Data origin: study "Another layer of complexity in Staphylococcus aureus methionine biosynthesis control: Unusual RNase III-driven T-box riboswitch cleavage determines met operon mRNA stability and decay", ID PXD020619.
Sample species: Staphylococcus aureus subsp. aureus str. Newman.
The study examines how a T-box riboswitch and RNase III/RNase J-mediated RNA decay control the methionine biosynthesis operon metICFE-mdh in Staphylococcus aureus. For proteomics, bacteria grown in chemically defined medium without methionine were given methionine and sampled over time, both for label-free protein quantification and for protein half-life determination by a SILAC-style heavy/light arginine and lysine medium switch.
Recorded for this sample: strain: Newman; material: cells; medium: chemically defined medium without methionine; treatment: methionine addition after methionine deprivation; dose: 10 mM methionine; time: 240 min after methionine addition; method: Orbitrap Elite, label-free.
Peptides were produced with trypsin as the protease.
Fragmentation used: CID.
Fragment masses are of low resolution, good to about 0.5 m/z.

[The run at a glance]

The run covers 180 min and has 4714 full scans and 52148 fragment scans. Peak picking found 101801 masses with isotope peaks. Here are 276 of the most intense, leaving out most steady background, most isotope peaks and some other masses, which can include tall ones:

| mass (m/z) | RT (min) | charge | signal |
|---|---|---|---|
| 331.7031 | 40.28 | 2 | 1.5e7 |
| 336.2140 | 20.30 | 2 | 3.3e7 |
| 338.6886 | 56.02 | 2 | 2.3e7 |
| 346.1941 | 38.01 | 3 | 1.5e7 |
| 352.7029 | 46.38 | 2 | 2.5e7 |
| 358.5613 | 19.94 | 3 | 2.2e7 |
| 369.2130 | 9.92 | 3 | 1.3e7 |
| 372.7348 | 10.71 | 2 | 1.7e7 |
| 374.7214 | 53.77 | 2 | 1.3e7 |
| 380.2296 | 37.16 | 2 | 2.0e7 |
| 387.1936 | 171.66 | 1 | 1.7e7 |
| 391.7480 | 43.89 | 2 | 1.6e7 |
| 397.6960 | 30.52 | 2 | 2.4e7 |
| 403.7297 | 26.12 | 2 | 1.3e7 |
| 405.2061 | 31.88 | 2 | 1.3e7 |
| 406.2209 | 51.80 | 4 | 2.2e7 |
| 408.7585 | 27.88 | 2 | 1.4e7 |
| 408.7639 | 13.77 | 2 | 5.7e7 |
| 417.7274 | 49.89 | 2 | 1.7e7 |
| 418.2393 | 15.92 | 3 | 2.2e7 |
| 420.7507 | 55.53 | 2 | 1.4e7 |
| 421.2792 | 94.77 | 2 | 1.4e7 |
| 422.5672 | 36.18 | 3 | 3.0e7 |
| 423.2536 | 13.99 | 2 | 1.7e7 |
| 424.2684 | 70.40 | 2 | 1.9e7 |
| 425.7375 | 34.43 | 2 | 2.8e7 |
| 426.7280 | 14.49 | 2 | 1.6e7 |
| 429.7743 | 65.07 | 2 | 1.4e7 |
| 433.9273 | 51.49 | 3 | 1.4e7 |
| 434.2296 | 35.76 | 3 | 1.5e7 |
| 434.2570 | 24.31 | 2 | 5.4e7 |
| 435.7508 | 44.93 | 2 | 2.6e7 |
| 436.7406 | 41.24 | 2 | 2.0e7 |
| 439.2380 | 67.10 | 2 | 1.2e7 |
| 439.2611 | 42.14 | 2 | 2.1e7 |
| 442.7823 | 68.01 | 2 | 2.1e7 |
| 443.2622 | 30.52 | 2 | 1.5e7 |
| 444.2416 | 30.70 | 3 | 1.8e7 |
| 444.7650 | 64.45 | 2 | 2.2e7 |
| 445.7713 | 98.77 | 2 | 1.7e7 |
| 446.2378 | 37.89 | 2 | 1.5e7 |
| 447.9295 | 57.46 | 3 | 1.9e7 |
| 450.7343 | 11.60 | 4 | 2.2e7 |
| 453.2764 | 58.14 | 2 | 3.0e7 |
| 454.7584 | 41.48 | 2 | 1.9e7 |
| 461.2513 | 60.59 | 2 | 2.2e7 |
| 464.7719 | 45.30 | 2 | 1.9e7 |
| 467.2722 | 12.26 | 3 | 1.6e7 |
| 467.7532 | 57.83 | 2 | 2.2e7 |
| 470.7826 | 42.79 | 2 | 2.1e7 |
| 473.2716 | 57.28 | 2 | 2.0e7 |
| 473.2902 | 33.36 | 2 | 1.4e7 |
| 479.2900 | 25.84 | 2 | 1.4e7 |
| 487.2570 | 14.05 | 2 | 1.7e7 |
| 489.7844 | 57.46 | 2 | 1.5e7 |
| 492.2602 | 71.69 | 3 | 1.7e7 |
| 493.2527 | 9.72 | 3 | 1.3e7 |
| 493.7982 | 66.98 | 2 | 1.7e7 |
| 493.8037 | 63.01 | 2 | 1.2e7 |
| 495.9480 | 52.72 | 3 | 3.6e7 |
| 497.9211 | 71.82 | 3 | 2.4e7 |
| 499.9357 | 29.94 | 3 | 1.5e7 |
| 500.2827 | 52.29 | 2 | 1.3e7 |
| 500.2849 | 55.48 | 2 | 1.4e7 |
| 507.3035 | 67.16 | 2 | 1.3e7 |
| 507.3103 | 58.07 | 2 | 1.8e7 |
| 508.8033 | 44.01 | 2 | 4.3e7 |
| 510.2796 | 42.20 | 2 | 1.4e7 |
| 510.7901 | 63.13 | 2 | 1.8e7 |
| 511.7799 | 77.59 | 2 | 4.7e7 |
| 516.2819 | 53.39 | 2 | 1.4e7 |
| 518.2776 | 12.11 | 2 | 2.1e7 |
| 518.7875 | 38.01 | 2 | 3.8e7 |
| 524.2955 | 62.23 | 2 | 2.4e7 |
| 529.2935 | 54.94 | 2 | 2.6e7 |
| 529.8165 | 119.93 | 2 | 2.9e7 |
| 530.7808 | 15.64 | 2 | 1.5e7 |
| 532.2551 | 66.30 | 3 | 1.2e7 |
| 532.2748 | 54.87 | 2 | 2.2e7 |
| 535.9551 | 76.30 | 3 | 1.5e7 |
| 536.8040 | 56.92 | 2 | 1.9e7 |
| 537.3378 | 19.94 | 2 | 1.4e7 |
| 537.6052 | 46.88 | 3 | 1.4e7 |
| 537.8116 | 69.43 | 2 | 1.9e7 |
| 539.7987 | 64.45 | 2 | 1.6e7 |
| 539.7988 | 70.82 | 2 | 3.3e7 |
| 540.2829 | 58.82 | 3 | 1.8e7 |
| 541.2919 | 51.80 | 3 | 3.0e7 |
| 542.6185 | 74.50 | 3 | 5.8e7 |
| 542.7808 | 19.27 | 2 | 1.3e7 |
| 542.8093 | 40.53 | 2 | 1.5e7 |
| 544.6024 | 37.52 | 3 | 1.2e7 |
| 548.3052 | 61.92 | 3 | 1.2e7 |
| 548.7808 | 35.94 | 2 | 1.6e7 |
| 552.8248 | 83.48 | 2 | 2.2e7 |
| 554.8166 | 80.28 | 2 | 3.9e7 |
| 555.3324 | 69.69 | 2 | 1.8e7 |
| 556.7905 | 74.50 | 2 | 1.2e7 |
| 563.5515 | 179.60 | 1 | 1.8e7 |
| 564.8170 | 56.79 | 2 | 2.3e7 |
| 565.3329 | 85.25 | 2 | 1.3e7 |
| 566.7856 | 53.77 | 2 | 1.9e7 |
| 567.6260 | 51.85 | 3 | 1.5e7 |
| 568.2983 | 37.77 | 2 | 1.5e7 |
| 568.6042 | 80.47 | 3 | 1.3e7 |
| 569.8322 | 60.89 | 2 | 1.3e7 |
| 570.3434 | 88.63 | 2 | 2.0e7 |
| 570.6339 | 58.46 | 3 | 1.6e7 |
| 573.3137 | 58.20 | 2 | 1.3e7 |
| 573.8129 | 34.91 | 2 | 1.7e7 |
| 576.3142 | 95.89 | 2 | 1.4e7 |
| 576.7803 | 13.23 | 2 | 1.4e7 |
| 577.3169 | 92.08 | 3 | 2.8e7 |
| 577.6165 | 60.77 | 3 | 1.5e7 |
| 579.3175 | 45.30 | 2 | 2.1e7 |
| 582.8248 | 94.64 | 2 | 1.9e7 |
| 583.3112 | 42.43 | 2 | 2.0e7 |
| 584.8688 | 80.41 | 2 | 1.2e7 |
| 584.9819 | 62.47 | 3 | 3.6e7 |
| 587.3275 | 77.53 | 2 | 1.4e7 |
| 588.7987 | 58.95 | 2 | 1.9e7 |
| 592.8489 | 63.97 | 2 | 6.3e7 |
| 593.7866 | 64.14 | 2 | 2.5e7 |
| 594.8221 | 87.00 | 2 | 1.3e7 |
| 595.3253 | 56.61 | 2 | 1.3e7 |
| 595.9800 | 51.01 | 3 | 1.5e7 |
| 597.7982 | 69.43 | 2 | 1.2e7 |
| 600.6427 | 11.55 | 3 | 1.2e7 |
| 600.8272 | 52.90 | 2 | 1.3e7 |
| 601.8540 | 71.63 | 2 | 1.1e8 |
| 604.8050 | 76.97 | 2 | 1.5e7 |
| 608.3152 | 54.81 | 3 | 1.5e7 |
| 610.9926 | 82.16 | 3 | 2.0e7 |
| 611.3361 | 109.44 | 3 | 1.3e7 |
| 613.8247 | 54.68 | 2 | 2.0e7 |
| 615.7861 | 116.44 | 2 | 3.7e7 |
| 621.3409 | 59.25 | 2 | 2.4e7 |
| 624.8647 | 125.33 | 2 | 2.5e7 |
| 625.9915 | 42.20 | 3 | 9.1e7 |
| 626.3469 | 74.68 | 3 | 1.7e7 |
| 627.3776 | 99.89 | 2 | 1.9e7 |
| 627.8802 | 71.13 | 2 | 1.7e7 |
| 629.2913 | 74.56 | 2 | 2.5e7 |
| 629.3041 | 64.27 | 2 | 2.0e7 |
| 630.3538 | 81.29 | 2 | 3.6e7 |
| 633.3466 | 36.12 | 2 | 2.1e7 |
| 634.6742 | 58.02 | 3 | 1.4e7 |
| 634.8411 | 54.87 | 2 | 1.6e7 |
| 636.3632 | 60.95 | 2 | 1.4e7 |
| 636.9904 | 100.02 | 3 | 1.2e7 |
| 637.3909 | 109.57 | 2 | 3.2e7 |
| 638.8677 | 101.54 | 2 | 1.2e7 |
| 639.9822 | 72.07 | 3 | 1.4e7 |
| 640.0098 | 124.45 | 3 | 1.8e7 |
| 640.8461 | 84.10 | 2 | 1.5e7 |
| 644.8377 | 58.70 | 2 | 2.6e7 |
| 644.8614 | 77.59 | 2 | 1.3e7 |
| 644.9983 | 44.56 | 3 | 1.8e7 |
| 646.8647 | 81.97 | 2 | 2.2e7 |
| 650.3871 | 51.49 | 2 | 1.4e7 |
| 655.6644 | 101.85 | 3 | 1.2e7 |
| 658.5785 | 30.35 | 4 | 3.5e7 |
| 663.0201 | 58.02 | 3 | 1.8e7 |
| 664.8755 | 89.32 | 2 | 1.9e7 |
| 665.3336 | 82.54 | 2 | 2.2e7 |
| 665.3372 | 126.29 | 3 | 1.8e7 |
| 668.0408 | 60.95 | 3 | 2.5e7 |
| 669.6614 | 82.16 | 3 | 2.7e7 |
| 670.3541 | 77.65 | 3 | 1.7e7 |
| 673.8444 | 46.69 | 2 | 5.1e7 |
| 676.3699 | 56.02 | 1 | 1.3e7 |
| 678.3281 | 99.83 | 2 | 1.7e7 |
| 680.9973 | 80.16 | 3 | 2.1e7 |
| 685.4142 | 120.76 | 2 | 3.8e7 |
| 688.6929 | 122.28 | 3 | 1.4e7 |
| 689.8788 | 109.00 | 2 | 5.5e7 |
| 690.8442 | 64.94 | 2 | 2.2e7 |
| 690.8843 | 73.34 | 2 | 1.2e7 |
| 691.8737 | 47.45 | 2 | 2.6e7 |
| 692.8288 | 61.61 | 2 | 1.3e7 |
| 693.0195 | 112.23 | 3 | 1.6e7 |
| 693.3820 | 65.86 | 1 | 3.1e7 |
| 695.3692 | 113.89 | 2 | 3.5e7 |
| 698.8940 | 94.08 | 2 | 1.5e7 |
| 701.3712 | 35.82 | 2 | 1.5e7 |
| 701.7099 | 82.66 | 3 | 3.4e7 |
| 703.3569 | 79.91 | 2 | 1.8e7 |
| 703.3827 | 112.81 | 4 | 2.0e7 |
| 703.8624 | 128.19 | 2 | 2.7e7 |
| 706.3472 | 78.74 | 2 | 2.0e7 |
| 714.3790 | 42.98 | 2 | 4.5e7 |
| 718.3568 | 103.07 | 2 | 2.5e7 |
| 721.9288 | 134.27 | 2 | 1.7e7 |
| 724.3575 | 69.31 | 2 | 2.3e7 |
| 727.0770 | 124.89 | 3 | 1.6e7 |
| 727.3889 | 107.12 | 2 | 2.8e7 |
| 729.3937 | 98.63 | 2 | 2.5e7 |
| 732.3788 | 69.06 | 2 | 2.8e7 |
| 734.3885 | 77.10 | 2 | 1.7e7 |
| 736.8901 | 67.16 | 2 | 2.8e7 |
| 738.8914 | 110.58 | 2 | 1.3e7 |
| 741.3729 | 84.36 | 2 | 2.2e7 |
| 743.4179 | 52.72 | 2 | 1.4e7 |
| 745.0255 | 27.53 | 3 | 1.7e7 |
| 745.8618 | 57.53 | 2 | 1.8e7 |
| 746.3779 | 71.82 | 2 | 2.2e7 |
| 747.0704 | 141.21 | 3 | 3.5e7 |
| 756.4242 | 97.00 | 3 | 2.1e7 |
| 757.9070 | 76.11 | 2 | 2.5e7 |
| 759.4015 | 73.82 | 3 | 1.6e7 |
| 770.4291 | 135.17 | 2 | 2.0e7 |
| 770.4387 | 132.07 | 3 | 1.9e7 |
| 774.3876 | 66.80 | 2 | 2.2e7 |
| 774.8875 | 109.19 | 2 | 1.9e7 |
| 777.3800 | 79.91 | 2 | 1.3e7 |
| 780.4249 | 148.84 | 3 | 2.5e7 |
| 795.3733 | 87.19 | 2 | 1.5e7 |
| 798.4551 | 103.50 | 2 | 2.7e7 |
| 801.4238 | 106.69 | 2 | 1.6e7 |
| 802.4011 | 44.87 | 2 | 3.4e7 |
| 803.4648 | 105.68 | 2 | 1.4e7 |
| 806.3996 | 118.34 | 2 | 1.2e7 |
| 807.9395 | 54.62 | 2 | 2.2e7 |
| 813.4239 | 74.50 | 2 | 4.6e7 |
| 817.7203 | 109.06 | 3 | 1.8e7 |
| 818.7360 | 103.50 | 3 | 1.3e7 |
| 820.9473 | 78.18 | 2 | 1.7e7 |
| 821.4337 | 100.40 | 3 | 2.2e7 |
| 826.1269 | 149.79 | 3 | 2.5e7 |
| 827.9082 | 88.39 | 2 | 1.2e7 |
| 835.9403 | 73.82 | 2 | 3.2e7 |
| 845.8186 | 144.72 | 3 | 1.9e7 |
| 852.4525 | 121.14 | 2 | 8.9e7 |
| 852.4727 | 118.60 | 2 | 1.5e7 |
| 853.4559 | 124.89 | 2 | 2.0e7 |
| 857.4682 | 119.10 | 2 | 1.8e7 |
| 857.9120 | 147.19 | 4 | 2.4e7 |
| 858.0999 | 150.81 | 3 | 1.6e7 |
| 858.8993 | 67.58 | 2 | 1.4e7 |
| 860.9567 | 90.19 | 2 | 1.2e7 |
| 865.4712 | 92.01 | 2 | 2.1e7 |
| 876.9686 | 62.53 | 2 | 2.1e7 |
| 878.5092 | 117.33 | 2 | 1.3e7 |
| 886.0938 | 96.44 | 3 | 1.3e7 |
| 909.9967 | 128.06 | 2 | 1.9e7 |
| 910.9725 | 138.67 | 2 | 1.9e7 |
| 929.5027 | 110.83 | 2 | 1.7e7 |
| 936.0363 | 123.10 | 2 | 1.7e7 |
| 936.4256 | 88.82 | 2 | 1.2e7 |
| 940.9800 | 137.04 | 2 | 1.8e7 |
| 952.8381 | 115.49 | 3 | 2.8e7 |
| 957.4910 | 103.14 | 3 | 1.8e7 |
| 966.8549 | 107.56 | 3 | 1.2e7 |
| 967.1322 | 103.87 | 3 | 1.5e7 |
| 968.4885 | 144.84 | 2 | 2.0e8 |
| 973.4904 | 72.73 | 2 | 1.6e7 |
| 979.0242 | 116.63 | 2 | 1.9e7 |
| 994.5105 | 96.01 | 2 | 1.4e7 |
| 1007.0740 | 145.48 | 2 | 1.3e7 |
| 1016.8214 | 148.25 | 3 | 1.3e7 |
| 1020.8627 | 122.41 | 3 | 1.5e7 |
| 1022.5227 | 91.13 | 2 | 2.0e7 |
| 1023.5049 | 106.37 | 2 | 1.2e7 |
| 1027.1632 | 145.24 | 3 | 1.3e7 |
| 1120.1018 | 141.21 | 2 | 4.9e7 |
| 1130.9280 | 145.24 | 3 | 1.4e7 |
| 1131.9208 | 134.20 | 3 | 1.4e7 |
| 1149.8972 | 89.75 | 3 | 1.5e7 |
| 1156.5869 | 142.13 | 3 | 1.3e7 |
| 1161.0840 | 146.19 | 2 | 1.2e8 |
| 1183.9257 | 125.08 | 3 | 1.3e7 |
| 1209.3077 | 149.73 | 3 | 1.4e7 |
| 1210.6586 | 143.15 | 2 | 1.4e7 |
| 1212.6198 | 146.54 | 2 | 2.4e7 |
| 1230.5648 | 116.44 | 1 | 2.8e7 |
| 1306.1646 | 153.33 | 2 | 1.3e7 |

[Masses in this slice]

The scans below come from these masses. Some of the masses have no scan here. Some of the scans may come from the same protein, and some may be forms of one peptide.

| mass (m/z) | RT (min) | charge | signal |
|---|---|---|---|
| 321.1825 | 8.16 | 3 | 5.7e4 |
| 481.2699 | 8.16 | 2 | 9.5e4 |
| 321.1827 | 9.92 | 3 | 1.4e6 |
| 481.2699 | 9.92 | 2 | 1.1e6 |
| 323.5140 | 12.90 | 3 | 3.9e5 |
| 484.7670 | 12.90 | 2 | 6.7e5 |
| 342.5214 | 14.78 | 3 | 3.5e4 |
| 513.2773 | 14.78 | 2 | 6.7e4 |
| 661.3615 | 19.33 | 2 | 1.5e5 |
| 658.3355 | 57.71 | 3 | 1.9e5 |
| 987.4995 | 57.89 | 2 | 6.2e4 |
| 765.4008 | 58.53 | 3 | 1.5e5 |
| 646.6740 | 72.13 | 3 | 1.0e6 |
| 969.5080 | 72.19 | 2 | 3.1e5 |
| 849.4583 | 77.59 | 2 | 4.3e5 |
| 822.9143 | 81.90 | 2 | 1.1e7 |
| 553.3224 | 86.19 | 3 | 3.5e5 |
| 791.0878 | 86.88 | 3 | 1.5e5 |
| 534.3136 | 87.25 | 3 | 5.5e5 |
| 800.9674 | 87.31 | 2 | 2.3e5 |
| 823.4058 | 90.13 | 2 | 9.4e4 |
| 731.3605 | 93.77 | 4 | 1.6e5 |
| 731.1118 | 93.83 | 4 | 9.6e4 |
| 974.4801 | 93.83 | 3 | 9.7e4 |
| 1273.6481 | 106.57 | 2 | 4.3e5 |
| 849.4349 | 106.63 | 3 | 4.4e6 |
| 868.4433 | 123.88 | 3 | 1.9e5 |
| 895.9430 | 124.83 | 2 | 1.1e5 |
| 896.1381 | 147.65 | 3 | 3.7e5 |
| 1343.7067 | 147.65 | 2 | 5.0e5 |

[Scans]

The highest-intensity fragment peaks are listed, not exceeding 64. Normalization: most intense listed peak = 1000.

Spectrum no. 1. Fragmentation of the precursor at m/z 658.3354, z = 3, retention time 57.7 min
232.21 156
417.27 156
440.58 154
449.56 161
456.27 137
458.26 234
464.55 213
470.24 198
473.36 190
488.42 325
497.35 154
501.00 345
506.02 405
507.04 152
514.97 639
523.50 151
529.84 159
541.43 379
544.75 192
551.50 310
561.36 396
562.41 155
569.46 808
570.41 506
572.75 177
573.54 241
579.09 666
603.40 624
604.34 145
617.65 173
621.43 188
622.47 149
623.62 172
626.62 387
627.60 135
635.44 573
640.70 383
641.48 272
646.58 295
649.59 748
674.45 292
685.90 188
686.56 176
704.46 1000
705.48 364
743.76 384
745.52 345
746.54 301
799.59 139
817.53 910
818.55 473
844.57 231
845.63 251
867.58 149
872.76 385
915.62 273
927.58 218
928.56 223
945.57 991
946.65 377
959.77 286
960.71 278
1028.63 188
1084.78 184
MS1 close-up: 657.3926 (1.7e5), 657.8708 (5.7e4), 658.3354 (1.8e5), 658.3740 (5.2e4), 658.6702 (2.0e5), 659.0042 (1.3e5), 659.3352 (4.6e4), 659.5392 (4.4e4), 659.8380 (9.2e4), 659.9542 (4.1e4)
First choice: TQKEGAGNEIQLTDAIER (near certain)
Annotated peaks:
y3 417.27
b9++ 458.26
y8++ 473.36
y4 488.42
b10++ 514.97
y9++ 529.84
b11++ 579.09
y5 603.40
y5 M+1 604.34
b12++ 635.44
b13++ 685.90
y6 704.46
y6 M+1 705.48
b14++ or y14++ 743.76
y15-H2O++ or y7-H2O 799.59
y7 817.53
y7 M+1 818.55
y16++ 872.76
b9 915.62
y8-H2O or y17-H2O++ 927.58
y8-NH3 928.56
y8 945.57
y8 M+1 946.65
b10 1028.63

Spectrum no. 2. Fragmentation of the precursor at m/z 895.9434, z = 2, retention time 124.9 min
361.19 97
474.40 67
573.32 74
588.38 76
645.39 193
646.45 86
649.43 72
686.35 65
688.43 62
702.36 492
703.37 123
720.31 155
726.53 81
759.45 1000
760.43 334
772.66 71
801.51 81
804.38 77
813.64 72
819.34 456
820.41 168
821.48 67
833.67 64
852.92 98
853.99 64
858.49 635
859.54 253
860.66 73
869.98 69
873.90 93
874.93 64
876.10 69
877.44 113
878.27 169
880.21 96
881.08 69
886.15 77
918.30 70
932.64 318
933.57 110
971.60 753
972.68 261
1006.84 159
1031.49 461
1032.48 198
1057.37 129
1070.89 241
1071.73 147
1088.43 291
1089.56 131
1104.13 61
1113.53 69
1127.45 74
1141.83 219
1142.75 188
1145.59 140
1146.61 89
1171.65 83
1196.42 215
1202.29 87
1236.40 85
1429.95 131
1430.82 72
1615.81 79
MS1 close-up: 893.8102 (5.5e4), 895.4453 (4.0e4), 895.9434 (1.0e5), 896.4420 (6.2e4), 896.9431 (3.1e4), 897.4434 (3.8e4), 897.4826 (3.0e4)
First choice: MDC[Carbamidomethyl]EIAVIVGGGNIWR picked at isotope +1 (very likely)
Annotated peaks:
y2 361.19
y3 474.40
y4 588.38
y5 645.39
y5 M+1 646.45
b5 649.43
y6 702.36
y6 M+1 703.37
b6 720.31
y7 759.45
y7 M+1 760.43
y14++ 772.66
b7-H2O 801.51
b7 819.34
b7 M+1 820.41
y8 858.49
y8 M+1 859.54
b8 932.64
b8 M+1 933.57
y9 971.60
y9 M+1 972.68
b9 1031.49
b9 M+1 1032.48
b10 1088.43
b10 M+1 1089.56
b11-H2O 1127.45
y11 1141.83
y11 M+1 1142.75
b11 1145.59
b11 M+1 1146.61
b15 1615.81

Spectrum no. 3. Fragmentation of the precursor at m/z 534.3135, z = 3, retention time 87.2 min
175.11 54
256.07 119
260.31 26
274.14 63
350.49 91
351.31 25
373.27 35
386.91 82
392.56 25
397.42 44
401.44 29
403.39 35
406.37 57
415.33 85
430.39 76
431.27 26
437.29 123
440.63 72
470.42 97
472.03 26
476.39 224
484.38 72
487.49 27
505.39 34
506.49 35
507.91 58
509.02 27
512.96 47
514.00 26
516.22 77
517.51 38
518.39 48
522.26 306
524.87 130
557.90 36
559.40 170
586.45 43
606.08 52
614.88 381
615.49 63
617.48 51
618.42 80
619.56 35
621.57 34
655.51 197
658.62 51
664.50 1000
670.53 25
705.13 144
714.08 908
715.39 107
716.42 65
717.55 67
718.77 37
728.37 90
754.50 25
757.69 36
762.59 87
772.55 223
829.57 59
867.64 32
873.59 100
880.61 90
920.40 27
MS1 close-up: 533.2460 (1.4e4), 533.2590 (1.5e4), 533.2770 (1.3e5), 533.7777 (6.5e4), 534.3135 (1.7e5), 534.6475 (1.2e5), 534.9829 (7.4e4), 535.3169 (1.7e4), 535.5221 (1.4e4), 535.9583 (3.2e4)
First choice: SSVVNKLTGGVEGLLK (near certain)
Annotated peaks:
b2 175.11
b3-H2O 256.07
y2 260.31
b3 274.14
y8++ 386.91
b8++ 415.33
y4 430.39
y4 M+1 431.27
y9++ 437.29
y14+++ 476.39
b5 487.49
b11++ 522.26
y11++ 557.90
y5 559.40
b12++ 586.45
y12++ or b13++ 614.88
y13-H2O++ 655.51
y13++ 664.50
y14-H2O++ 705.13
y14++ 714.08
y7 715.39
y7 M+1 716.42
b7 or b15++ 728.37
y15++ 757.69
y8 772.55
b8 829.57
y9 873.59

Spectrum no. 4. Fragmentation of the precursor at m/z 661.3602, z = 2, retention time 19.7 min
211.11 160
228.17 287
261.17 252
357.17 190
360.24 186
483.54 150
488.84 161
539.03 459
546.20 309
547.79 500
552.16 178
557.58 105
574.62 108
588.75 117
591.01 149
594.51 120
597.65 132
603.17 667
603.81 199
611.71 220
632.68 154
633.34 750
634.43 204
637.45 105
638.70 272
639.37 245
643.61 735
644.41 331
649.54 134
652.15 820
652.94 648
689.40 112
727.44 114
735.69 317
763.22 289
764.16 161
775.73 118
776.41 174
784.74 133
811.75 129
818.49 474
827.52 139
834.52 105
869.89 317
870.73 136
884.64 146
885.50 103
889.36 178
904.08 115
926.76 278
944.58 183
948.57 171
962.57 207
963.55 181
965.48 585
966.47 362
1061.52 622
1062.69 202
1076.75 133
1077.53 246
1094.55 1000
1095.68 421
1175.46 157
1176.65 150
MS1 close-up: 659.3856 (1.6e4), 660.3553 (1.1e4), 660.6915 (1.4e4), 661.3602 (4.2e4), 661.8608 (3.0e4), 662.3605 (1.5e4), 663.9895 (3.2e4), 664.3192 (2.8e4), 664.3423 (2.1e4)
First choice: VQEFK[Carbamidomethyl]SSVVNK (very likely)
Annotated peaks:
b2-NH3 211.11
b2 228.17
y2 261.17
b3 357.17
y3 360.24
y8++ 483.54
y5 546.20
y9++ 547.79
y6 633.34
y6 M+1 634.43
precursor-H2O++ 652.15
b5 689.40
b6 776.41
y7 818.49
b8 962.57
y8 965.48
y8 M+1 966.47
b9 1061.52
b9 M+1 1062.69
y9-NH3 1077.53
y9 1094.55
y9 M+1 1095.68
b10 1175.46

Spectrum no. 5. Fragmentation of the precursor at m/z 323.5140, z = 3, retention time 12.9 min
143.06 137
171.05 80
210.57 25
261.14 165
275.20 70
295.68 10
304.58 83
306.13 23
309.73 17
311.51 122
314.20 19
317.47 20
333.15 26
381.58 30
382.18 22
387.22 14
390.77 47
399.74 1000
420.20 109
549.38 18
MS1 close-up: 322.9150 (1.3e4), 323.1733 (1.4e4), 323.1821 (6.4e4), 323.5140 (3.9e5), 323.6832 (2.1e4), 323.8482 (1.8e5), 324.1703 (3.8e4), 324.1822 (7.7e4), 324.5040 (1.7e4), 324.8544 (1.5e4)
First choice: GLGHAISSAR (very likely)
Annotated peaks:
a2 143.06
b2 171.05
y4++ 210.57
y8-H2O+++ or y8-NH3+++ 261.14
b6++ 275.20
y9+++ 304.58
y3 333.15
y8-H2O++ 390.77
y8++ 399.74
y4 420.20
b6 549.38

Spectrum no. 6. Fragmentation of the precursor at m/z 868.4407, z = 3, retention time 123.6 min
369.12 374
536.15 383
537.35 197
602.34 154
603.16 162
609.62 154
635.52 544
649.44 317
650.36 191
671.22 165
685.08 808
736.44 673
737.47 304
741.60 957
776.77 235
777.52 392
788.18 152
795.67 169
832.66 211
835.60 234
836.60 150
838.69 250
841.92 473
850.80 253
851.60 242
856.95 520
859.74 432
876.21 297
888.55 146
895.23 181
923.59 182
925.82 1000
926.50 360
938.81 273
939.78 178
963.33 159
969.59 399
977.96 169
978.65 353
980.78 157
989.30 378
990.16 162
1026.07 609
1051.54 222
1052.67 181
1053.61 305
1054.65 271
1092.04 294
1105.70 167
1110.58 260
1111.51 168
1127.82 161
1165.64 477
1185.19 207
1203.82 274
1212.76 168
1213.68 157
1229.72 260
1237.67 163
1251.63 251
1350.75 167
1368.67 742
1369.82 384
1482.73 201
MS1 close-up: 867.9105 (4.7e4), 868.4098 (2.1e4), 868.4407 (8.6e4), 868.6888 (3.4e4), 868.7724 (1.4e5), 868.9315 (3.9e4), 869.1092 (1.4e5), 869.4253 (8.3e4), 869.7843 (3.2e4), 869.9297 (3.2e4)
First choice: [Carbamidomethyl]-FVEAQHSENLGVIAESVSLNFQK (long shot) or FVEAQH[Carbamidomethyl]SENLGVIAESVSLNFQK (long shot)
Annotated peaks (best match):
y4 536.15
b11++ 635.52
y5 649.44
b12++ 685.08
y6 736.44
y6 M+1 737.47
b13++ 741.60
b14++ 776.77
b15-H2O++ 832.66
y7 835.60
y7 M+1 836.60
y9 1051.54
y9 M+1 1052.67
b20++ 1092.04
b10 1212.76
b10 M+1 1213.68
b11-H2O 1251.63
b12-H2O 1350.75
b12 1368.67
b12 M+1 1369.82

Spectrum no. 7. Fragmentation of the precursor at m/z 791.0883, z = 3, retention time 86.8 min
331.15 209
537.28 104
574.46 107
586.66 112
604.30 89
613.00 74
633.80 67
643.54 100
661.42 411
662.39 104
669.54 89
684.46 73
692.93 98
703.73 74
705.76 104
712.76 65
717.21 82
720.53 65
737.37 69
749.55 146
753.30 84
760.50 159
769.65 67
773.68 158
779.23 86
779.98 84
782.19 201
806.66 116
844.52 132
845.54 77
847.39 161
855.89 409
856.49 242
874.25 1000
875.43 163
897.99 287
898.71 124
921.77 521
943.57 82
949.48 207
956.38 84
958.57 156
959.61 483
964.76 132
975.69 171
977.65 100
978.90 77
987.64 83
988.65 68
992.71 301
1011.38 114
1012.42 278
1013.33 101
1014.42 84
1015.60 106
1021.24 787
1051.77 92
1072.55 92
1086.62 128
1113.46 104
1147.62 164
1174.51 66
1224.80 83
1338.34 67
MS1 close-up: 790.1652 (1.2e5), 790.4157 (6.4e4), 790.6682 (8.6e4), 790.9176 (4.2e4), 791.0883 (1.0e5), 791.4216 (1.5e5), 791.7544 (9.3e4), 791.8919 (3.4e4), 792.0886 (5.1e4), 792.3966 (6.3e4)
First choice: [Carbamidomethyl]-VTIVEKGNLGGVC[Carbamidomethyl]LNVGC[Carbamidomethyl]IPSK (toss-up) or VTIVEK[Carbamidomethyl]GNLGGVC[Carbamidomethyl]LNVGC[Carbamidomethyl]IPSK (long shot) or VTIVE[Carbamidomethyl]KGNLGGVC[Carbamidomethyl]LNVGC[Carbamidomethyl]IPSK (long shot)
Annotated peaks (best match):
y3 331.15
y10++ 574.46
y5 604.30
b12++ 613.00
y6 661.42
y6 M+1 662.39
b13++ 692.93
y20+++ 705.76
y14++ 737.37
b14++ 749.55
y7 760.50
b15++ 806.66
b16++ 855.89
y8 874.25
y8 M+1 875.43
b8 898.71
b18++ 964.76
y9 987.64
b19++ 1021.24
b21++ 1113.46
y10 1147.62
b12 1224.80

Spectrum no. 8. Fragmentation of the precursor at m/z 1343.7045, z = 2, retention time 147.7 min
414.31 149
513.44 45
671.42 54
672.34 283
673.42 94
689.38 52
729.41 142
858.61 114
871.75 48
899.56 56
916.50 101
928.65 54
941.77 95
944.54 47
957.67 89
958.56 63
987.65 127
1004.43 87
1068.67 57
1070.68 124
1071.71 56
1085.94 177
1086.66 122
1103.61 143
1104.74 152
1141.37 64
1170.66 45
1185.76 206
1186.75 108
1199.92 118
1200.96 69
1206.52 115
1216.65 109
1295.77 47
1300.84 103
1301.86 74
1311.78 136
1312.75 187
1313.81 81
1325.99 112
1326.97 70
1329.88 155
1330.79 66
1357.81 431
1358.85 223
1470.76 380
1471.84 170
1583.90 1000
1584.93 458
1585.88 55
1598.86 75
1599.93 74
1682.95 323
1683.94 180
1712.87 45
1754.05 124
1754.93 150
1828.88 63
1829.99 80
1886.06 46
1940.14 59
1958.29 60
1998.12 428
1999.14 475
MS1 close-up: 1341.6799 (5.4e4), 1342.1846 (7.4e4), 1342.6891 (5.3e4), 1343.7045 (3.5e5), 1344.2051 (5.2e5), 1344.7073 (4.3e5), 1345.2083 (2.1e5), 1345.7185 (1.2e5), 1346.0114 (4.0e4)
First choice: QFIGNEPFAVLLGDDIVESEVPAVK (near certain)
Annotated peaks:
y4 414.31
y5 513.44
b6-H2O 671.42
b6-NH3 672.34
b6-NH3 M+1 673.42
b6 689.38
y7 729.41
y8 858.61
b8-NH3 916.50
y9 957.67
y9 M+1 958.56
b9-NH3 987.65
b9 1004.43
y10 1070.68
y10 M+1 1071.71
b10-NH3 1086.66
b10 1103.61
y11 1185.76
y11 M+1 1186.75
y23++ 1206.52
b11 1216.65
y12 1300.84
b12-H2O 1311.78
b12-NH3 1312.75
b12-NH3 M+1 1313.81
b12 1329.88
b12 M+1 1330.79
y13 1357.81
y13 M+1 1358.85
y14 1470.76
y14 M+1 1471.84
y15 1583.90
y15 M+1 1584.93
b15-H2O 1598.86
y16 1682.95
y16 M+1 1683.94
b16-NH3 1712.87
y17 1754.05
y17 M+1 1754.93
b17 1828.88
b17 M+1 1829.99
b18-H2O 1940.14
y19 1998.12
y19 M+1 1999.14

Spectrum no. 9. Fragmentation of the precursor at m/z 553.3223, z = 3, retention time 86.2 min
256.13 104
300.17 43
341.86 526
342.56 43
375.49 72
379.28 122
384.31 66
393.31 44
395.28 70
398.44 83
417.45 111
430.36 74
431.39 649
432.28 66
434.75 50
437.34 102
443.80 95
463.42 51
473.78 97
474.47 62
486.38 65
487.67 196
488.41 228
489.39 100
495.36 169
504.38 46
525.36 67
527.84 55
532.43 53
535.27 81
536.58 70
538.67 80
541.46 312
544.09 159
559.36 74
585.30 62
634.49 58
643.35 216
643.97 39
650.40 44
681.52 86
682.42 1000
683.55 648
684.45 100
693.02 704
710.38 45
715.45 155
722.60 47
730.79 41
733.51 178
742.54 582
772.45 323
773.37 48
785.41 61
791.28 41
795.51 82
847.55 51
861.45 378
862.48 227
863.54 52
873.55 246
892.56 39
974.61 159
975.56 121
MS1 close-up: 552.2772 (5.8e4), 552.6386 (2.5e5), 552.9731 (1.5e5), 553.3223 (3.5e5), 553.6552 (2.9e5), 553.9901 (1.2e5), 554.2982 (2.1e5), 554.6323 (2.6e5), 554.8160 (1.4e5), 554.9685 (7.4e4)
Against scan 3, the neutral mass is about 57.03 Da heavier. Recurring here: scan 3's y4, y5, y7, y8, y9 and y9++. Shifted by that mass, divided by the ion's charge: that scan's b8++ to 443.80, y13++ to 693.02, y14++ to 742.54, y14+++ to 495.36.
First choice: SSVVNK[Carbamidomethyl]LTGGVEGLLK (likely)
Annotated peaks:
b3-H2O 256.13
b7++ 393.31
y4 430.36
y9++ 437.34
b8++ 443.80
y14+++ 495.36
b11-H2O++ or y5-H2O 541.46
y5 559.36
b13++ or y12++ 643.35
y13++ 693.02
y7 715.45
y14-H2O++ 733.51
y14++ 742.54
y8 772.45
y8 M+1 773.37
b7 785.41
y9 873.55

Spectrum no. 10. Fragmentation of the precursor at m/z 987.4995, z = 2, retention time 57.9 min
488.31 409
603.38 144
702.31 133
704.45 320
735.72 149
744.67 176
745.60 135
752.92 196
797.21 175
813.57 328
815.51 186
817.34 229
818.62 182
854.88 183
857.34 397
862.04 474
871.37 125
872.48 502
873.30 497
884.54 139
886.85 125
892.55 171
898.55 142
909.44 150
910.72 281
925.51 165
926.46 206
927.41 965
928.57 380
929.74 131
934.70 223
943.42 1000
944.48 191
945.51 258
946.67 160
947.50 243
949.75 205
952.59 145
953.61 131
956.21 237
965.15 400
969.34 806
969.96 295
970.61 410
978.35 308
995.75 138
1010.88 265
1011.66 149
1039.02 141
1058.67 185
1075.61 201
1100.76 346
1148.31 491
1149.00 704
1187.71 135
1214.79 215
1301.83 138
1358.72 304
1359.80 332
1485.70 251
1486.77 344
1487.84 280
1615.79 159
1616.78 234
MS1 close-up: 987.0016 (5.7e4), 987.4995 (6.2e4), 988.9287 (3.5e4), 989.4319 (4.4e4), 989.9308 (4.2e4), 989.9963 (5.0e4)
First choice: TQKEGAGNEIQLTDAIER picked at isotope +1 (near certain)
Annotated peaks:
y4 488.31
y5 603.38
y6 704.45
y7 817.34
y16++ 872.48
y8 945.51
y8 M+1 946.67
precursor-H2O++ 978.35
y9 1058.67
y10 1187.71
y11 1301.83
y12 1358.72
b14 1485.70
y14 1486.77
y14 M+1 1487.84
y15 1615.79

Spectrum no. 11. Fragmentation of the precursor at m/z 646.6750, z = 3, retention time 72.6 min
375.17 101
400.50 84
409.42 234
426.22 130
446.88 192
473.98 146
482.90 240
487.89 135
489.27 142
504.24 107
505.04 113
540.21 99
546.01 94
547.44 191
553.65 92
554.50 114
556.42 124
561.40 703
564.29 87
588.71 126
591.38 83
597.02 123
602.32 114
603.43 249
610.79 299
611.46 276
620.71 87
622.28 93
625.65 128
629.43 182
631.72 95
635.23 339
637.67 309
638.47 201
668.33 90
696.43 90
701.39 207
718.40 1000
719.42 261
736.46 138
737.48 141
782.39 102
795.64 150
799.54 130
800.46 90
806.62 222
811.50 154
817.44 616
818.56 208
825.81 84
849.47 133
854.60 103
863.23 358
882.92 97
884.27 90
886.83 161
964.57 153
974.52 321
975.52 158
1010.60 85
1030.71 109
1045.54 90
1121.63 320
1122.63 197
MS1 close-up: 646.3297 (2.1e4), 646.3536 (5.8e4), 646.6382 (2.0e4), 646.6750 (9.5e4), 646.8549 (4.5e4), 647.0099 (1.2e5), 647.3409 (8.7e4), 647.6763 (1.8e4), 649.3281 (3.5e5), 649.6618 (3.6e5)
First choice: VNIVKGEAYFVDNNSLR (near certain)
Annotated peaks:
y3 375.17
b4 426.22
y8++ 482.90
b9++ 487.89
y4 489.27
b10++ 561.40
y9++ 564.29
y5 603.43
b11++ 610.79
b6 611.46
b12++ 668.33
y6-NH3 701.39
y6 718.40
y6 M+1 719.42
b14++ 782.39
y14++ 806.62
b8 811.50
y7 817.44
y7 M+1 818.56
y15++ 863.23
y8 964.57
b9 974.52
b9 M+1 975.52
b10 1121.63
b10 M+1 1122.63

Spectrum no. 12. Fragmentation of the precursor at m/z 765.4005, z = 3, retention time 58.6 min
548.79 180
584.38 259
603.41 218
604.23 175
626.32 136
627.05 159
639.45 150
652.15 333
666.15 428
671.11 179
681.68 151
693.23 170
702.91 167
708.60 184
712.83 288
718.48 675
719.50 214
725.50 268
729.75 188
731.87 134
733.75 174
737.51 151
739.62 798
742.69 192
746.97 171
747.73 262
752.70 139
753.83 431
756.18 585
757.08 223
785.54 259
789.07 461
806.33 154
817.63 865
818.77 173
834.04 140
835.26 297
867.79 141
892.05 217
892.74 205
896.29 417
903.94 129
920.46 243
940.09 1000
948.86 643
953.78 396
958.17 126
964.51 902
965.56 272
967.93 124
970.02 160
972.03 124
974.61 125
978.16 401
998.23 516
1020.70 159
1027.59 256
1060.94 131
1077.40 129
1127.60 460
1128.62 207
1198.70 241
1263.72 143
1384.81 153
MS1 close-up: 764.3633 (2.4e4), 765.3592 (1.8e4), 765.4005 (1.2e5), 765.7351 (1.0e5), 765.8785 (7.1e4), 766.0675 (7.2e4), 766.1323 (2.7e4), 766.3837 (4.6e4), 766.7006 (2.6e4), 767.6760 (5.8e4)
Against scan 11, this peptide measures about 356.18 Da heavier. The peaks in common include scan 11's y5, y6, y7 and y8. Shifted by that mass, divided by the ion's charge: that scan's b9++ to 666.15 (b12++ here), b10++ to 739.62 (b13++ here), b11++ to 789.07 (b14++ here).
First choice: GNKVNIVK[Carbamidomethyl]GEAYFVDNNSLR (likely) or GNKVNIVKGE[Carbamidomethyl]AYFVDNNSLR (long shot)
Annotated peaks (best match):
b10++ 548.79
b11++ 584.38
y5 603.41
b6 626.32
b12++ 666.15
y12++ 693.23
y6 718.48
y6 M+1 719.50
b7 725.50
b13++ 739.62
y13++ 785.54
b14++ 789.07
y7 817.63
y7 M+1 818.77
y14++ 835.26
y16++ 948.86
y8 964.51
y8 M+1 965.56
y17++ 998.23
b19++ 1060.94
y9 1127.60
y9 M+1 1128.62
y10 1198.70
y12 1384.81

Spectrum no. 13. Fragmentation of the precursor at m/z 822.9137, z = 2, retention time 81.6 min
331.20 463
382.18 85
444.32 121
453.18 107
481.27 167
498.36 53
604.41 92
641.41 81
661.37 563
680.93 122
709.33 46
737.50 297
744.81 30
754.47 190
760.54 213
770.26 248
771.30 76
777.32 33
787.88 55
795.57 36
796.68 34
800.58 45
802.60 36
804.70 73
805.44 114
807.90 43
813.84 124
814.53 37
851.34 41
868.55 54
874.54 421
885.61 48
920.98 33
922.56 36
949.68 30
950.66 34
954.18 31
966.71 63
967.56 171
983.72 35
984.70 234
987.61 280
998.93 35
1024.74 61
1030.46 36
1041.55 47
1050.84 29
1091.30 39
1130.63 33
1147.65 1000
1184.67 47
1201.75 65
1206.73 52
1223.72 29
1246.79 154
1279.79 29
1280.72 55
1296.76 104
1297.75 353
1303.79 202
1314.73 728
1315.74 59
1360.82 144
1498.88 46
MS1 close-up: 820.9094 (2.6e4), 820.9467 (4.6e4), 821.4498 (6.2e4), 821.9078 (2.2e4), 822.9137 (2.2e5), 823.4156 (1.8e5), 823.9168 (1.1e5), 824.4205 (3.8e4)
First choice: GNLGGVC[Carbamidomethyl]LNVGC[Carbamidomethyl]IPSK (near certain)
Annotated peaks:
y3 331.20
b5-NH3 382.18
y4 444.32
b6-NH3 481.27
b6 498.36
y5 604.41
b7-NH3 641.41
y6 661.37
y13++ 680.93
y14++ 737.50
b8-NH3 754.47
y7 760.54
precursor-H2O++ 813.84
b9-NH3 868.55
y8 874.54
b9 885.61
b10-H2O 966.71
b10-NH3 967.56
b10 984.70
y9 987.61
b11 1041.55
y10-NH3 1130.63
y10 1147.65
b12-NH3 1184.67
b12 1201.75
y11 1246.79
b13-H2O 1296.76
b13-NH3 1297.75
y12 1303.79
b13 1314.73
b13 M+1 1315.74
y13 1360.82
b15 1498.88

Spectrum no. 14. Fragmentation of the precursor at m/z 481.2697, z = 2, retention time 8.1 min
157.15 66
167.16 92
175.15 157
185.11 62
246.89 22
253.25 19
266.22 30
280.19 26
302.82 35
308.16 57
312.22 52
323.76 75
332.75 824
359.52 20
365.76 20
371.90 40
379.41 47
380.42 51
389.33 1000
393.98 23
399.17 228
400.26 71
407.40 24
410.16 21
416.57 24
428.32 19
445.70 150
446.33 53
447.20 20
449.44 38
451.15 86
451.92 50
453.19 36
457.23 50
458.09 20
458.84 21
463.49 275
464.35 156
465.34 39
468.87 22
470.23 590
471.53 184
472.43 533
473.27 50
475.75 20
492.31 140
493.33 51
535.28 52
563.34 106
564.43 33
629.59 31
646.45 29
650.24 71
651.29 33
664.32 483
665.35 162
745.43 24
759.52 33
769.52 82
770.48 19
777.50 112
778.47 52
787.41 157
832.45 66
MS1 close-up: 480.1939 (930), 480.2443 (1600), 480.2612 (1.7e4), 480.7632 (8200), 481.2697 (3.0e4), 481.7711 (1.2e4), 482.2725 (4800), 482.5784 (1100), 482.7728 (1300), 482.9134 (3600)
First choice: ALLH[Carbamidomethyl]ASHR (very likely)
Annotated peaks:
b2-H2O 167.16
y1 175.15
b2 185.11
b3-H2O 280.19
y2 312.22
y5++ 332.75
y6++ 389.33
y3 399.17
y3 M+1 400.26
y7++ 445.70
y4-NH3 453.19
y4 470.23
precursor-H2O++ 472.43
b4 492.31
b4 M+1 493.33
a5 535.28
b5 563.34
b5 M+1 564.43
y5 664.32
y5 M+1 665.35
b7-H2O 769.52
b7-H2O M+1 770.48
y6 777.50
y6 M+1 778.47
b7 787.41

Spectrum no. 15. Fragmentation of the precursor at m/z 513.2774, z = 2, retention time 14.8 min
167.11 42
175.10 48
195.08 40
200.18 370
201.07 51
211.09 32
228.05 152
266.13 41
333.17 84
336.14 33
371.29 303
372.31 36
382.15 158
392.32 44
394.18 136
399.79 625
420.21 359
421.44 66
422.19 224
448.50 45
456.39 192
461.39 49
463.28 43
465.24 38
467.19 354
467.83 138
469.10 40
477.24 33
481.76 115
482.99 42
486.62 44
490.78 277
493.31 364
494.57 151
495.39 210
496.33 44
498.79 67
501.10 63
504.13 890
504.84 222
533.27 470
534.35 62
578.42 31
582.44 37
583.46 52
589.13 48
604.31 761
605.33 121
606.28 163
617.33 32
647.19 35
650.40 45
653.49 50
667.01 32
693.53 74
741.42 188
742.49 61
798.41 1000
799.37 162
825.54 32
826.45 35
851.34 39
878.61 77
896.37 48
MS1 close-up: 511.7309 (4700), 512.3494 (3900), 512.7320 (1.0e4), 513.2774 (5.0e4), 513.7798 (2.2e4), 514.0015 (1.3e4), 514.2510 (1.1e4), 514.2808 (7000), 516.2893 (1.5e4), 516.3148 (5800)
Against scan 5, this peptide measures about 57.02 Da heavier. Shared peaks include scan 5's y3, y4 and y8++. Shifted by that mass: scan 5's b2 to 228.05, b6 to 606.28.
First choice: [Carbamidomethyl]-GLGHAISSAR (very likely)
Annotated peaks:
y1 175.10
a2 200.18
b2 228.05
y3 333.17
y7++ 371.29
a4 394.18
y8++ 399.79
y4 420.21
b4 422.19
y9++ 456.39
a5 465.24
b5 493.31
precursor-H2O++ 504.13
y5 533.27
y5 M+1 534.35
y6 604.31
y6 M+1 605.33
b6 606.28
y7 741.42
y7 M+1 742.49
y8 798.41
y8 M+1 799.37
b9 851.34

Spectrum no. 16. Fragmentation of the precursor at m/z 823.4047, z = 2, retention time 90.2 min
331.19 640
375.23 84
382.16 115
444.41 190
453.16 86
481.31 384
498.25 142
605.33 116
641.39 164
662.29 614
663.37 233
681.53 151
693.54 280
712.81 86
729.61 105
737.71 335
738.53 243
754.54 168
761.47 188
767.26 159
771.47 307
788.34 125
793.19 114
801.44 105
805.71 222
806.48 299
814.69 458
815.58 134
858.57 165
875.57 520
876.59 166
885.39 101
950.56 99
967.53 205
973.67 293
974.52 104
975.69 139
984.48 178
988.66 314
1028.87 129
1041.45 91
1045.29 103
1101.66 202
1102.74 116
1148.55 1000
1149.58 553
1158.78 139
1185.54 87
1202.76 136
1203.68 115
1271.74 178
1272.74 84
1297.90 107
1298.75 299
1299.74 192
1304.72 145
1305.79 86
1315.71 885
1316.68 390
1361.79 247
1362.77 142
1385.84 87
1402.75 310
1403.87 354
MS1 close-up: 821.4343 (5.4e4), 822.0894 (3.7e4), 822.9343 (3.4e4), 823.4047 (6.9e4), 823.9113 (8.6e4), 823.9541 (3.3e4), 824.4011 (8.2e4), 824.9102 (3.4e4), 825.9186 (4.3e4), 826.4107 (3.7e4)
First choice: not identified

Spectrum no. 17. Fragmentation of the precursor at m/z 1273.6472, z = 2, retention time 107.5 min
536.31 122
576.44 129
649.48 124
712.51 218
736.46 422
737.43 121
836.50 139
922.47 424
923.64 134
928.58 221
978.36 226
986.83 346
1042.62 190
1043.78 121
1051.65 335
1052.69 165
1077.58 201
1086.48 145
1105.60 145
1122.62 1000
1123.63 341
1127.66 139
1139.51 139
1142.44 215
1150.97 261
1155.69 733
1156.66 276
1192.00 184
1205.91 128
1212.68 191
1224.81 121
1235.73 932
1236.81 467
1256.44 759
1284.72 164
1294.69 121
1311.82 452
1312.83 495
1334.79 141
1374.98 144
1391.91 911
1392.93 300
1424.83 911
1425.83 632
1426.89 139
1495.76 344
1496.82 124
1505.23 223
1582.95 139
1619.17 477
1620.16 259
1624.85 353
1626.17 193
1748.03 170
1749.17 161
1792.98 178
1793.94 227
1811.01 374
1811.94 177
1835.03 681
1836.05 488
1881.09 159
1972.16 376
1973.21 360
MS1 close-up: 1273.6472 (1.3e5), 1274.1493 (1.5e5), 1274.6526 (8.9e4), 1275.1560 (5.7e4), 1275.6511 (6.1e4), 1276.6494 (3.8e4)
First choice: FVEAQHSENLGVIAESVSLNFQK (near certain)
Annotated peaks:
y4 536.31
y5 649.48
b6 712.51
y6 736.46
y6 M+1 737.43
y8 922.47
y8 M+1 923.64
b8 928.58
y18++ 986.83
b9 1042.62
b9 M+1 1043.78
y9 1051.65
y9 M+1 1052.69
y20++ 1086.48
y10-NH3 1105.60
y10 1122.62
y10 M+1 1123.63
a10 1127.66
y21++ 1150.97
b10 1155.69
b10 M+1 1156.66
b11 1212.68
y11 1235.73
y11 M+1 1236.81
b12-NH3 1294.69
b12 1311.82
y12 1334.79
y13 1391.91
y13 M+1 1392.93
b13 1424.83
b13 M+1 1425.83
b14 1495.76
b14 M+1 1496.82
y15 1619.17
y15 M+1 1620.16
b15 1624.85
y16 1748.03
y16 M+1 1749.17
b17-H2O 1792.98
b17-NH3 1793.94
b17 1811.01
b17 M+1 1811.94
y17 1835.03
y17 M+1 1836.05
b18-NH3 1881.09
y18 1972.16
y18 M+1 1973.21

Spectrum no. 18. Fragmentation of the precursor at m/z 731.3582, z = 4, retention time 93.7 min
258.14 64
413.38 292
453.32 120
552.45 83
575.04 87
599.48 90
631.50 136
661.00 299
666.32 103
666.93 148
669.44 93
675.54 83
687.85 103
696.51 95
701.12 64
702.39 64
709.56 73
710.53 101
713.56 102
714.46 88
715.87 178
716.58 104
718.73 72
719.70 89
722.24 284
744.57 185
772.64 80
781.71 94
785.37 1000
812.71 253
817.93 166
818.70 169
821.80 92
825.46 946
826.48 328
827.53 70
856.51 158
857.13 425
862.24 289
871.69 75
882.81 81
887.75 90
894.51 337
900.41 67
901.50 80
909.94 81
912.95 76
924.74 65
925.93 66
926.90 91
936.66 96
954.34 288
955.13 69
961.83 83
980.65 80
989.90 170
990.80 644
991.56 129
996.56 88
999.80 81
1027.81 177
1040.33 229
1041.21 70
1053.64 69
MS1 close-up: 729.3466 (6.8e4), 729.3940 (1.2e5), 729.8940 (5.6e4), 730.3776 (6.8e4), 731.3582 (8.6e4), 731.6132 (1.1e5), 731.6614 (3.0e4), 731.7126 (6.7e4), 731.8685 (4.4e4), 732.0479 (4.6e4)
First choice: Q[Deamidated]LIDVYEETGHSVIGVQEVPEADTHR (very likely)
Annotated peaks:
y3 413.38
b4-H2O 453.32
b5-H2O 552.45
y5 599.48
y12++ 669.44
y21+++ 785.37
y7 825.46
y7 M+1 826.48
b16++ 871.69
y16++ 887.75
y24+++ 894.51
y8 924.74
y9 1053.64

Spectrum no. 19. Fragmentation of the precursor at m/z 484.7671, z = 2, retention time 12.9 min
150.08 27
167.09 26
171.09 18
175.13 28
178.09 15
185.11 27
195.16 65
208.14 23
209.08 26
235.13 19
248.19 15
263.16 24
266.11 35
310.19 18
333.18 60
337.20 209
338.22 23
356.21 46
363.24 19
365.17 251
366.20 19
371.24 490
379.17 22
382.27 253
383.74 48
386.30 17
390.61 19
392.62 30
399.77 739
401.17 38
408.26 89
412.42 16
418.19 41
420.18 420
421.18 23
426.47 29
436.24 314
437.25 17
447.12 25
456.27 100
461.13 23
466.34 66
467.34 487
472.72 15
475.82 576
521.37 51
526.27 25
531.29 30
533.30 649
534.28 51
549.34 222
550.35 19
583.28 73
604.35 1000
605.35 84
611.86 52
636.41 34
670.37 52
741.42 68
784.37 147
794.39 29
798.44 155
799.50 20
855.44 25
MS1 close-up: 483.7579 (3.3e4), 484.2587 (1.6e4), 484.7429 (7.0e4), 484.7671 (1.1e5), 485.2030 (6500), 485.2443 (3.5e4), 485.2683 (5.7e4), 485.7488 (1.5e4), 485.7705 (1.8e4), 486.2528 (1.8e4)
The same neutral mass as scan 5, in a different charge state and at about the same time. The peaks in common include that scan's b2, b6, y3, y4 and y8++.
First choice: GLGHAISSAR (near certain)
Annotated peaks:
b2 171.09
y1 175.13
y3 333.18
a4 337.20
b4 365.17
b4 M+1 366.20
y7++ 371.24
y8++ 399.77
a5 408.26
b5-H2O 418.19
y4 420.18
y4 M+1 421.18
b5 436.24
b5 M+1 437.25
y9++ 456.27
precursor-H2O++ 475.82
a6 521.37
b6-H2O 531.29
y5 533.30
y5 M+1 534.28
b6 549.34
b6 M+1 550.35
y6 604.35
y6 M+1 605.35
b7 636.41
y7 741.42
b9 794.39
y8 798.44
y8 M+1 799.50

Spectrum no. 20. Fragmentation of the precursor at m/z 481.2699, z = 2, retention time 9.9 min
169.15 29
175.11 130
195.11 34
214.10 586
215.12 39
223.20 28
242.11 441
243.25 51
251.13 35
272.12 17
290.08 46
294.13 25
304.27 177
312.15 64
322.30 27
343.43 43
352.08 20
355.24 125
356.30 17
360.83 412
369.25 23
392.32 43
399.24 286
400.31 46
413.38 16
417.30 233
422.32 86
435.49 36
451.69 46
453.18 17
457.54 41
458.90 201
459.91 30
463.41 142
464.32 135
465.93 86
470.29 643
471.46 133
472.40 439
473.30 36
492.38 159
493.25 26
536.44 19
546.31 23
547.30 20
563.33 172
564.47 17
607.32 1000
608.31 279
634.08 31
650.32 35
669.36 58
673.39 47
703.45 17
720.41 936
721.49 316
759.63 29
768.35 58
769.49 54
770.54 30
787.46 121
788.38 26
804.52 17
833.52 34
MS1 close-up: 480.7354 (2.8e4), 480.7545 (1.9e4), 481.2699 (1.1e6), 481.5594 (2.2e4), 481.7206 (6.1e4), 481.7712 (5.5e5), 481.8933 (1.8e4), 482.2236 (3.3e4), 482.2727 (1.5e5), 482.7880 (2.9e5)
Same precursor as scan 14, but 2 min later. A modification may sit on another residue here, which would move the fragments between the two sites. Shared peaks include that scan's b4, b5, b7, y1, y2, y3 and y4.
First choice: [Carbamidomethyl]-ALLHASHR (very likely)
Annotated peaks:
y1 175.11
a2 214.10
b2 242.11
y2-H2O 294.13
y5++ 304.27
y2 312.15
b3 355.24
b3 M+1 356.30
y6++ 360.83
y3 399.24
y3 M+1 400.31
y7++ 417.30
y4 470.29
y4 M+1 471.46
precursor-H2O++ 472.40
b4 492.38
b4 M+1 493.25
b5 563.33
b5 M+1 564.47
y5 607.32
y5 M+1 608.31
b6 650.32
y6 720.41
y6 M+1 721.49
b7 787.46
b7 M+1 788.38
y7 833.52

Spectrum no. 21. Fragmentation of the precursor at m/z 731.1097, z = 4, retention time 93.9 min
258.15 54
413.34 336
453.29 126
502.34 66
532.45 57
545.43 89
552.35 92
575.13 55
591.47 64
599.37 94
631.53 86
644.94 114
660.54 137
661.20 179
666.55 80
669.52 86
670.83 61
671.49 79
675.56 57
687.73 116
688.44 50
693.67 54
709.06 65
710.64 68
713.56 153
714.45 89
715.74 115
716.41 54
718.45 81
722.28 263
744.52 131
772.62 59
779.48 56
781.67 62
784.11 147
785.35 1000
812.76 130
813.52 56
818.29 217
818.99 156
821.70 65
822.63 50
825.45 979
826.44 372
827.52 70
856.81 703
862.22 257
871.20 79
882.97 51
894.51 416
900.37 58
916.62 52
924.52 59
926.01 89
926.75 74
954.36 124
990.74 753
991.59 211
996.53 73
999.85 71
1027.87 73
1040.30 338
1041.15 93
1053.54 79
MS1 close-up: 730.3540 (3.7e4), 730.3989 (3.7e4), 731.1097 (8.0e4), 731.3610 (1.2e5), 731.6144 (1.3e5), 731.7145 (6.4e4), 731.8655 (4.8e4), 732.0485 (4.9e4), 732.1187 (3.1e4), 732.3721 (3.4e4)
Relative to scan 18, this peptide measures about 0.99 Da lighter. The peaks in common include scan 18's y3, y5, y7, y8, y9, y12++, y21+++ and y24+++.
First choice: QLIDVYEETGHSVIGVQEVPEADTHR (near certain)
Annotated peaks:
y3 413.34
b4-NH3 453.29
b5-NH3 552.35
y10++ 591.47
y5 599.37
y18+++ 644.94
y12++ 669.52
b14-H2O++ 784.11
y21+++ 785.35
y22+++ 818.29
y15++ 818.99
b15++ 821.70
y7 825.45
y7 M+1 826.44
y23+++ 856.81
b16-H2O++ 862.22
b16++ 871.20
y24+++ 894.51
y8 924.52
b17-H2O++ or y25-H2O+++ 926.01
b8 or b18-H2O++ 990.74
b18++ 999.85
b19-H2O++ 1040.30
y9 1053.54

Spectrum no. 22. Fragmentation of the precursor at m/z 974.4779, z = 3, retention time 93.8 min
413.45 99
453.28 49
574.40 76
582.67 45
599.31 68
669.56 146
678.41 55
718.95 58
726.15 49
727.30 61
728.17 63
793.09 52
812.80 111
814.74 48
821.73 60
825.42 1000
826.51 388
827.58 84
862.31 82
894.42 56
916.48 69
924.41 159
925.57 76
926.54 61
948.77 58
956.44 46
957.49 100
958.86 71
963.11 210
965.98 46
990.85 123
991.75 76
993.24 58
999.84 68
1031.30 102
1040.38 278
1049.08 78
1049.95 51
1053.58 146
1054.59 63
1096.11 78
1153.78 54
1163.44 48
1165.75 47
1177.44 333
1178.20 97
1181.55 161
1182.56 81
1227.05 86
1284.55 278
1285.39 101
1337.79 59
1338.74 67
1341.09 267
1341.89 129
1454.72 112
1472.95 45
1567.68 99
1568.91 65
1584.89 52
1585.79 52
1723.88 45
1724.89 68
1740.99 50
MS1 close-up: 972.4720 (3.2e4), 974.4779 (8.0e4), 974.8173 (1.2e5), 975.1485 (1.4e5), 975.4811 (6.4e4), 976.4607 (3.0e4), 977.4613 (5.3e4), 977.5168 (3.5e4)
Same neutral mass as scan 21, in a different charge state and at about the same time. Shared peaks include scan 21's b15++, b18++, y5, y7, y8, y9 and y12++.
First choice: QLIDVYEETGHSVIGVQEVPEADTHR (near certain)
Annotated peaks:
y3 or y7++ 413.45
b4-NH3 453.28
y5 599.31
y12++ 669.56
y13++ 726.15
b14++ 793.09
b15++ 821.73
y7 825.42
y7 M+1 826.51
y8 924.41
y8 M+1 925.57
y18-H2O++ 957.49
b18++ 999.84
y19++ 1031.30
b19++ 1049.08
y9 1053.58
y9 M+1 1054.59
y21++ 1177.44
y10 1181.55
y10 M+1 1182.56
y22++ 1227.05
y23++ 1284.55
y12 1337.79
y24++ 1341.09
b13-NH3 1454.72
b14 1584.89
b14 M+1 1585.79
b16-NH3 1723.88
b16 1740.99

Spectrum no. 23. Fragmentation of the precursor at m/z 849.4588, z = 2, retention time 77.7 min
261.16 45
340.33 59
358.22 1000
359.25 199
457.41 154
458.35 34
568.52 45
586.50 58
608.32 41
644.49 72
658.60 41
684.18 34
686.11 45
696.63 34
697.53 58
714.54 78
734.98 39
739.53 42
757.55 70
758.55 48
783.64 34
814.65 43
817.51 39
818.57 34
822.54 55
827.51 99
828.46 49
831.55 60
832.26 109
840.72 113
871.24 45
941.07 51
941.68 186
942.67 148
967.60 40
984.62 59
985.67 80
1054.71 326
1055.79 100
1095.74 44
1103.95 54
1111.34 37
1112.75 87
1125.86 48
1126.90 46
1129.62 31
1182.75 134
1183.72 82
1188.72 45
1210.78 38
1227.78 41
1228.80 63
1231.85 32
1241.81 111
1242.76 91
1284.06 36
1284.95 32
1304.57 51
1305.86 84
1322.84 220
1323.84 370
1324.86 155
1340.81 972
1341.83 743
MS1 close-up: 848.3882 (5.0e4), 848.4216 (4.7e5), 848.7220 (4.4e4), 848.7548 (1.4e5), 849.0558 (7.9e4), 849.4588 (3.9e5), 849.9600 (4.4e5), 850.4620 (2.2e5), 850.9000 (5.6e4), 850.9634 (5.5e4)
First choice: VIDSTGALNLQEVPNK (near certain)
Annotated peaks:
y2 261.16
y3-H2O 340.33
y3 358.22
y3 M+1 359.25
y4 457.41
y4 M+1 458.35
y5-H2O 568.52
y5 586.50
b7 644.49
y13++ 686.11
y6-NH3 697.53
y6 714.54
b8-H2O 739.53
b8 757.55
y7 827.51
y7 M+1 828.46
precursor-H2O++ 840.72
y8 941.68
b10-NH3 967.60
b10 984.62
y9 1054.71
y9 M+1 1055.79
b11-NH3 1095.74
b11 1112.75
y10 1125.86
y11 1182.75
y11 M+1 1183.72
b12 1241.81
b12 M+1 1242.76
b13-H2O 1322.84
b13-NH3 1323.84
b13-NH3 M+1 1324.86
b13 1340.81
b13 M+1 1341.83

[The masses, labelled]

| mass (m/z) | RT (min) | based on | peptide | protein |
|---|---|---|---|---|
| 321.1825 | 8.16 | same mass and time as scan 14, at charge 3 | ALLH[Carbamidomethyl]ASHR | pdhD |
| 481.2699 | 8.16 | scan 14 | ALLH[Carbamidomethyl]ASHR | pdhD |
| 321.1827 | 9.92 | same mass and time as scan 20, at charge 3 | [Carbamidomethyl]-ALLHASHR | pdhD |
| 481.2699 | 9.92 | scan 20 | [Carbamidomethyl]-ALLHASHR | pdhD |
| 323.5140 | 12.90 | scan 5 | GLGHAISSAR | gtaB |
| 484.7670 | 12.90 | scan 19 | GLGHAISSAR | gtaB |
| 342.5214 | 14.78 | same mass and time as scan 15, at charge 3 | [Carbamidomethyl]-GLGHAISSAR | gtaB |
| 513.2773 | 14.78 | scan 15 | [Carbamidomethyl]-GLGHAISSAR | gtaB |
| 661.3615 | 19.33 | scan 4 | VQEFK[Carbamidomethyl]SSVVNK | pdhD |
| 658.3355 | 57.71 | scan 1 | TQKEGAGNEIQLTDAIER | gtaB |
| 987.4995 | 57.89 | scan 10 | TQKEGAGNEIQLTDAIER picked at isotope +1 | gtaB |
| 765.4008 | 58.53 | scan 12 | GNKVNIVK[Carbamidomethyl]GEAYFVDNNSLR (site uncertain) | pdhD |
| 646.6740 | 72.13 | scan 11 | VNIVKGEAYFVDNNSLR | pdhD |
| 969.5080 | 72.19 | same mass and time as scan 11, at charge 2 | VNIVKGEAYFVDNNSLR | pdhD |
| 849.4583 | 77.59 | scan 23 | VIDSTGALNLQEVPNK | a variant or close relative of pdhD |
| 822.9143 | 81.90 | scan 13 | GNLGGVC[Carbamidomethyl]LNVGC[Carbamidomethyl]IPSK | pdhD |
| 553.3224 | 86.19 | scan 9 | SSVVNK[Carbamidomethyl]LTGGVEGLLK (uncertain) | pdhD, if the peptide is right |
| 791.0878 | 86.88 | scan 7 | [Carbamidomethyl]-VTIVEKGNLGGVC[Carbamidomethyl]LNVGC[Carbamidomethyl]IPSK (only a guess) | pdhD, if the peptide is right |
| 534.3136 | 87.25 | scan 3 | SSVVNKLTGGVEGLLK | pdhD |
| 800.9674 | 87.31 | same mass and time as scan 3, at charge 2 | SSVVNKLTGGVEGLLK | pdhD |
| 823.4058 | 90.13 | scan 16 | unknown | - |
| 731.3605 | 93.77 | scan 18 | Q[Deamidated]LIDVYEETGHSVIGVQEVPEADTHR | gtaB |
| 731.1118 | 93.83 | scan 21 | QLIDVYEETGHSVIGVQEVPEADTHR | gtaB |
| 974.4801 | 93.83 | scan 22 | QLIDVYEETGHSVIGVQEVPEADTHR | gtaB |
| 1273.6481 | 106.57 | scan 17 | FVEAQHSENLGVIAESVSLNFQK | pdhD |
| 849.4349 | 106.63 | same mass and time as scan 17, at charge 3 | FVEAQHSENLGVIAESVSLNFQK | pdhD |
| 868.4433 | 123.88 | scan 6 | [Carbamidomethyl]-FVEAQHSENLGVIAESVSLNFQK (only a guess) | pdhD, if the peptide is right |
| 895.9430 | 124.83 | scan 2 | MDC[Carbamidomethyl]EIAVIVGGGNIWR picked at isotope +1 | pyrH |
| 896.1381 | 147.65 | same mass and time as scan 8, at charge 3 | QFIGNEPFAVLLGDDIVESEVPAVK | gtaB |
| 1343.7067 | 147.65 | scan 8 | QFIGNEPFAVLLGDDIVESEVPAVK | gtaB |

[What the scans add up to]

- Scans 1, 5, 8, 10, 15, 18, 19, 21 and 22: 4 peptides of UTP--glucose-1-phosphate uridylyltransferase (gtaB, Q99RD4). These scans cover residues 109-169 and 219-236 of its 288 residues.
- Scans 3, 4, 11, 12, 13, 14, 17, 20 and 23: 8 peptides of Dihydrolipoyl dehydrogenase (pdhD, P0A0E8) or of its close relatives. Scans 6, 7 and 9 may belong here too.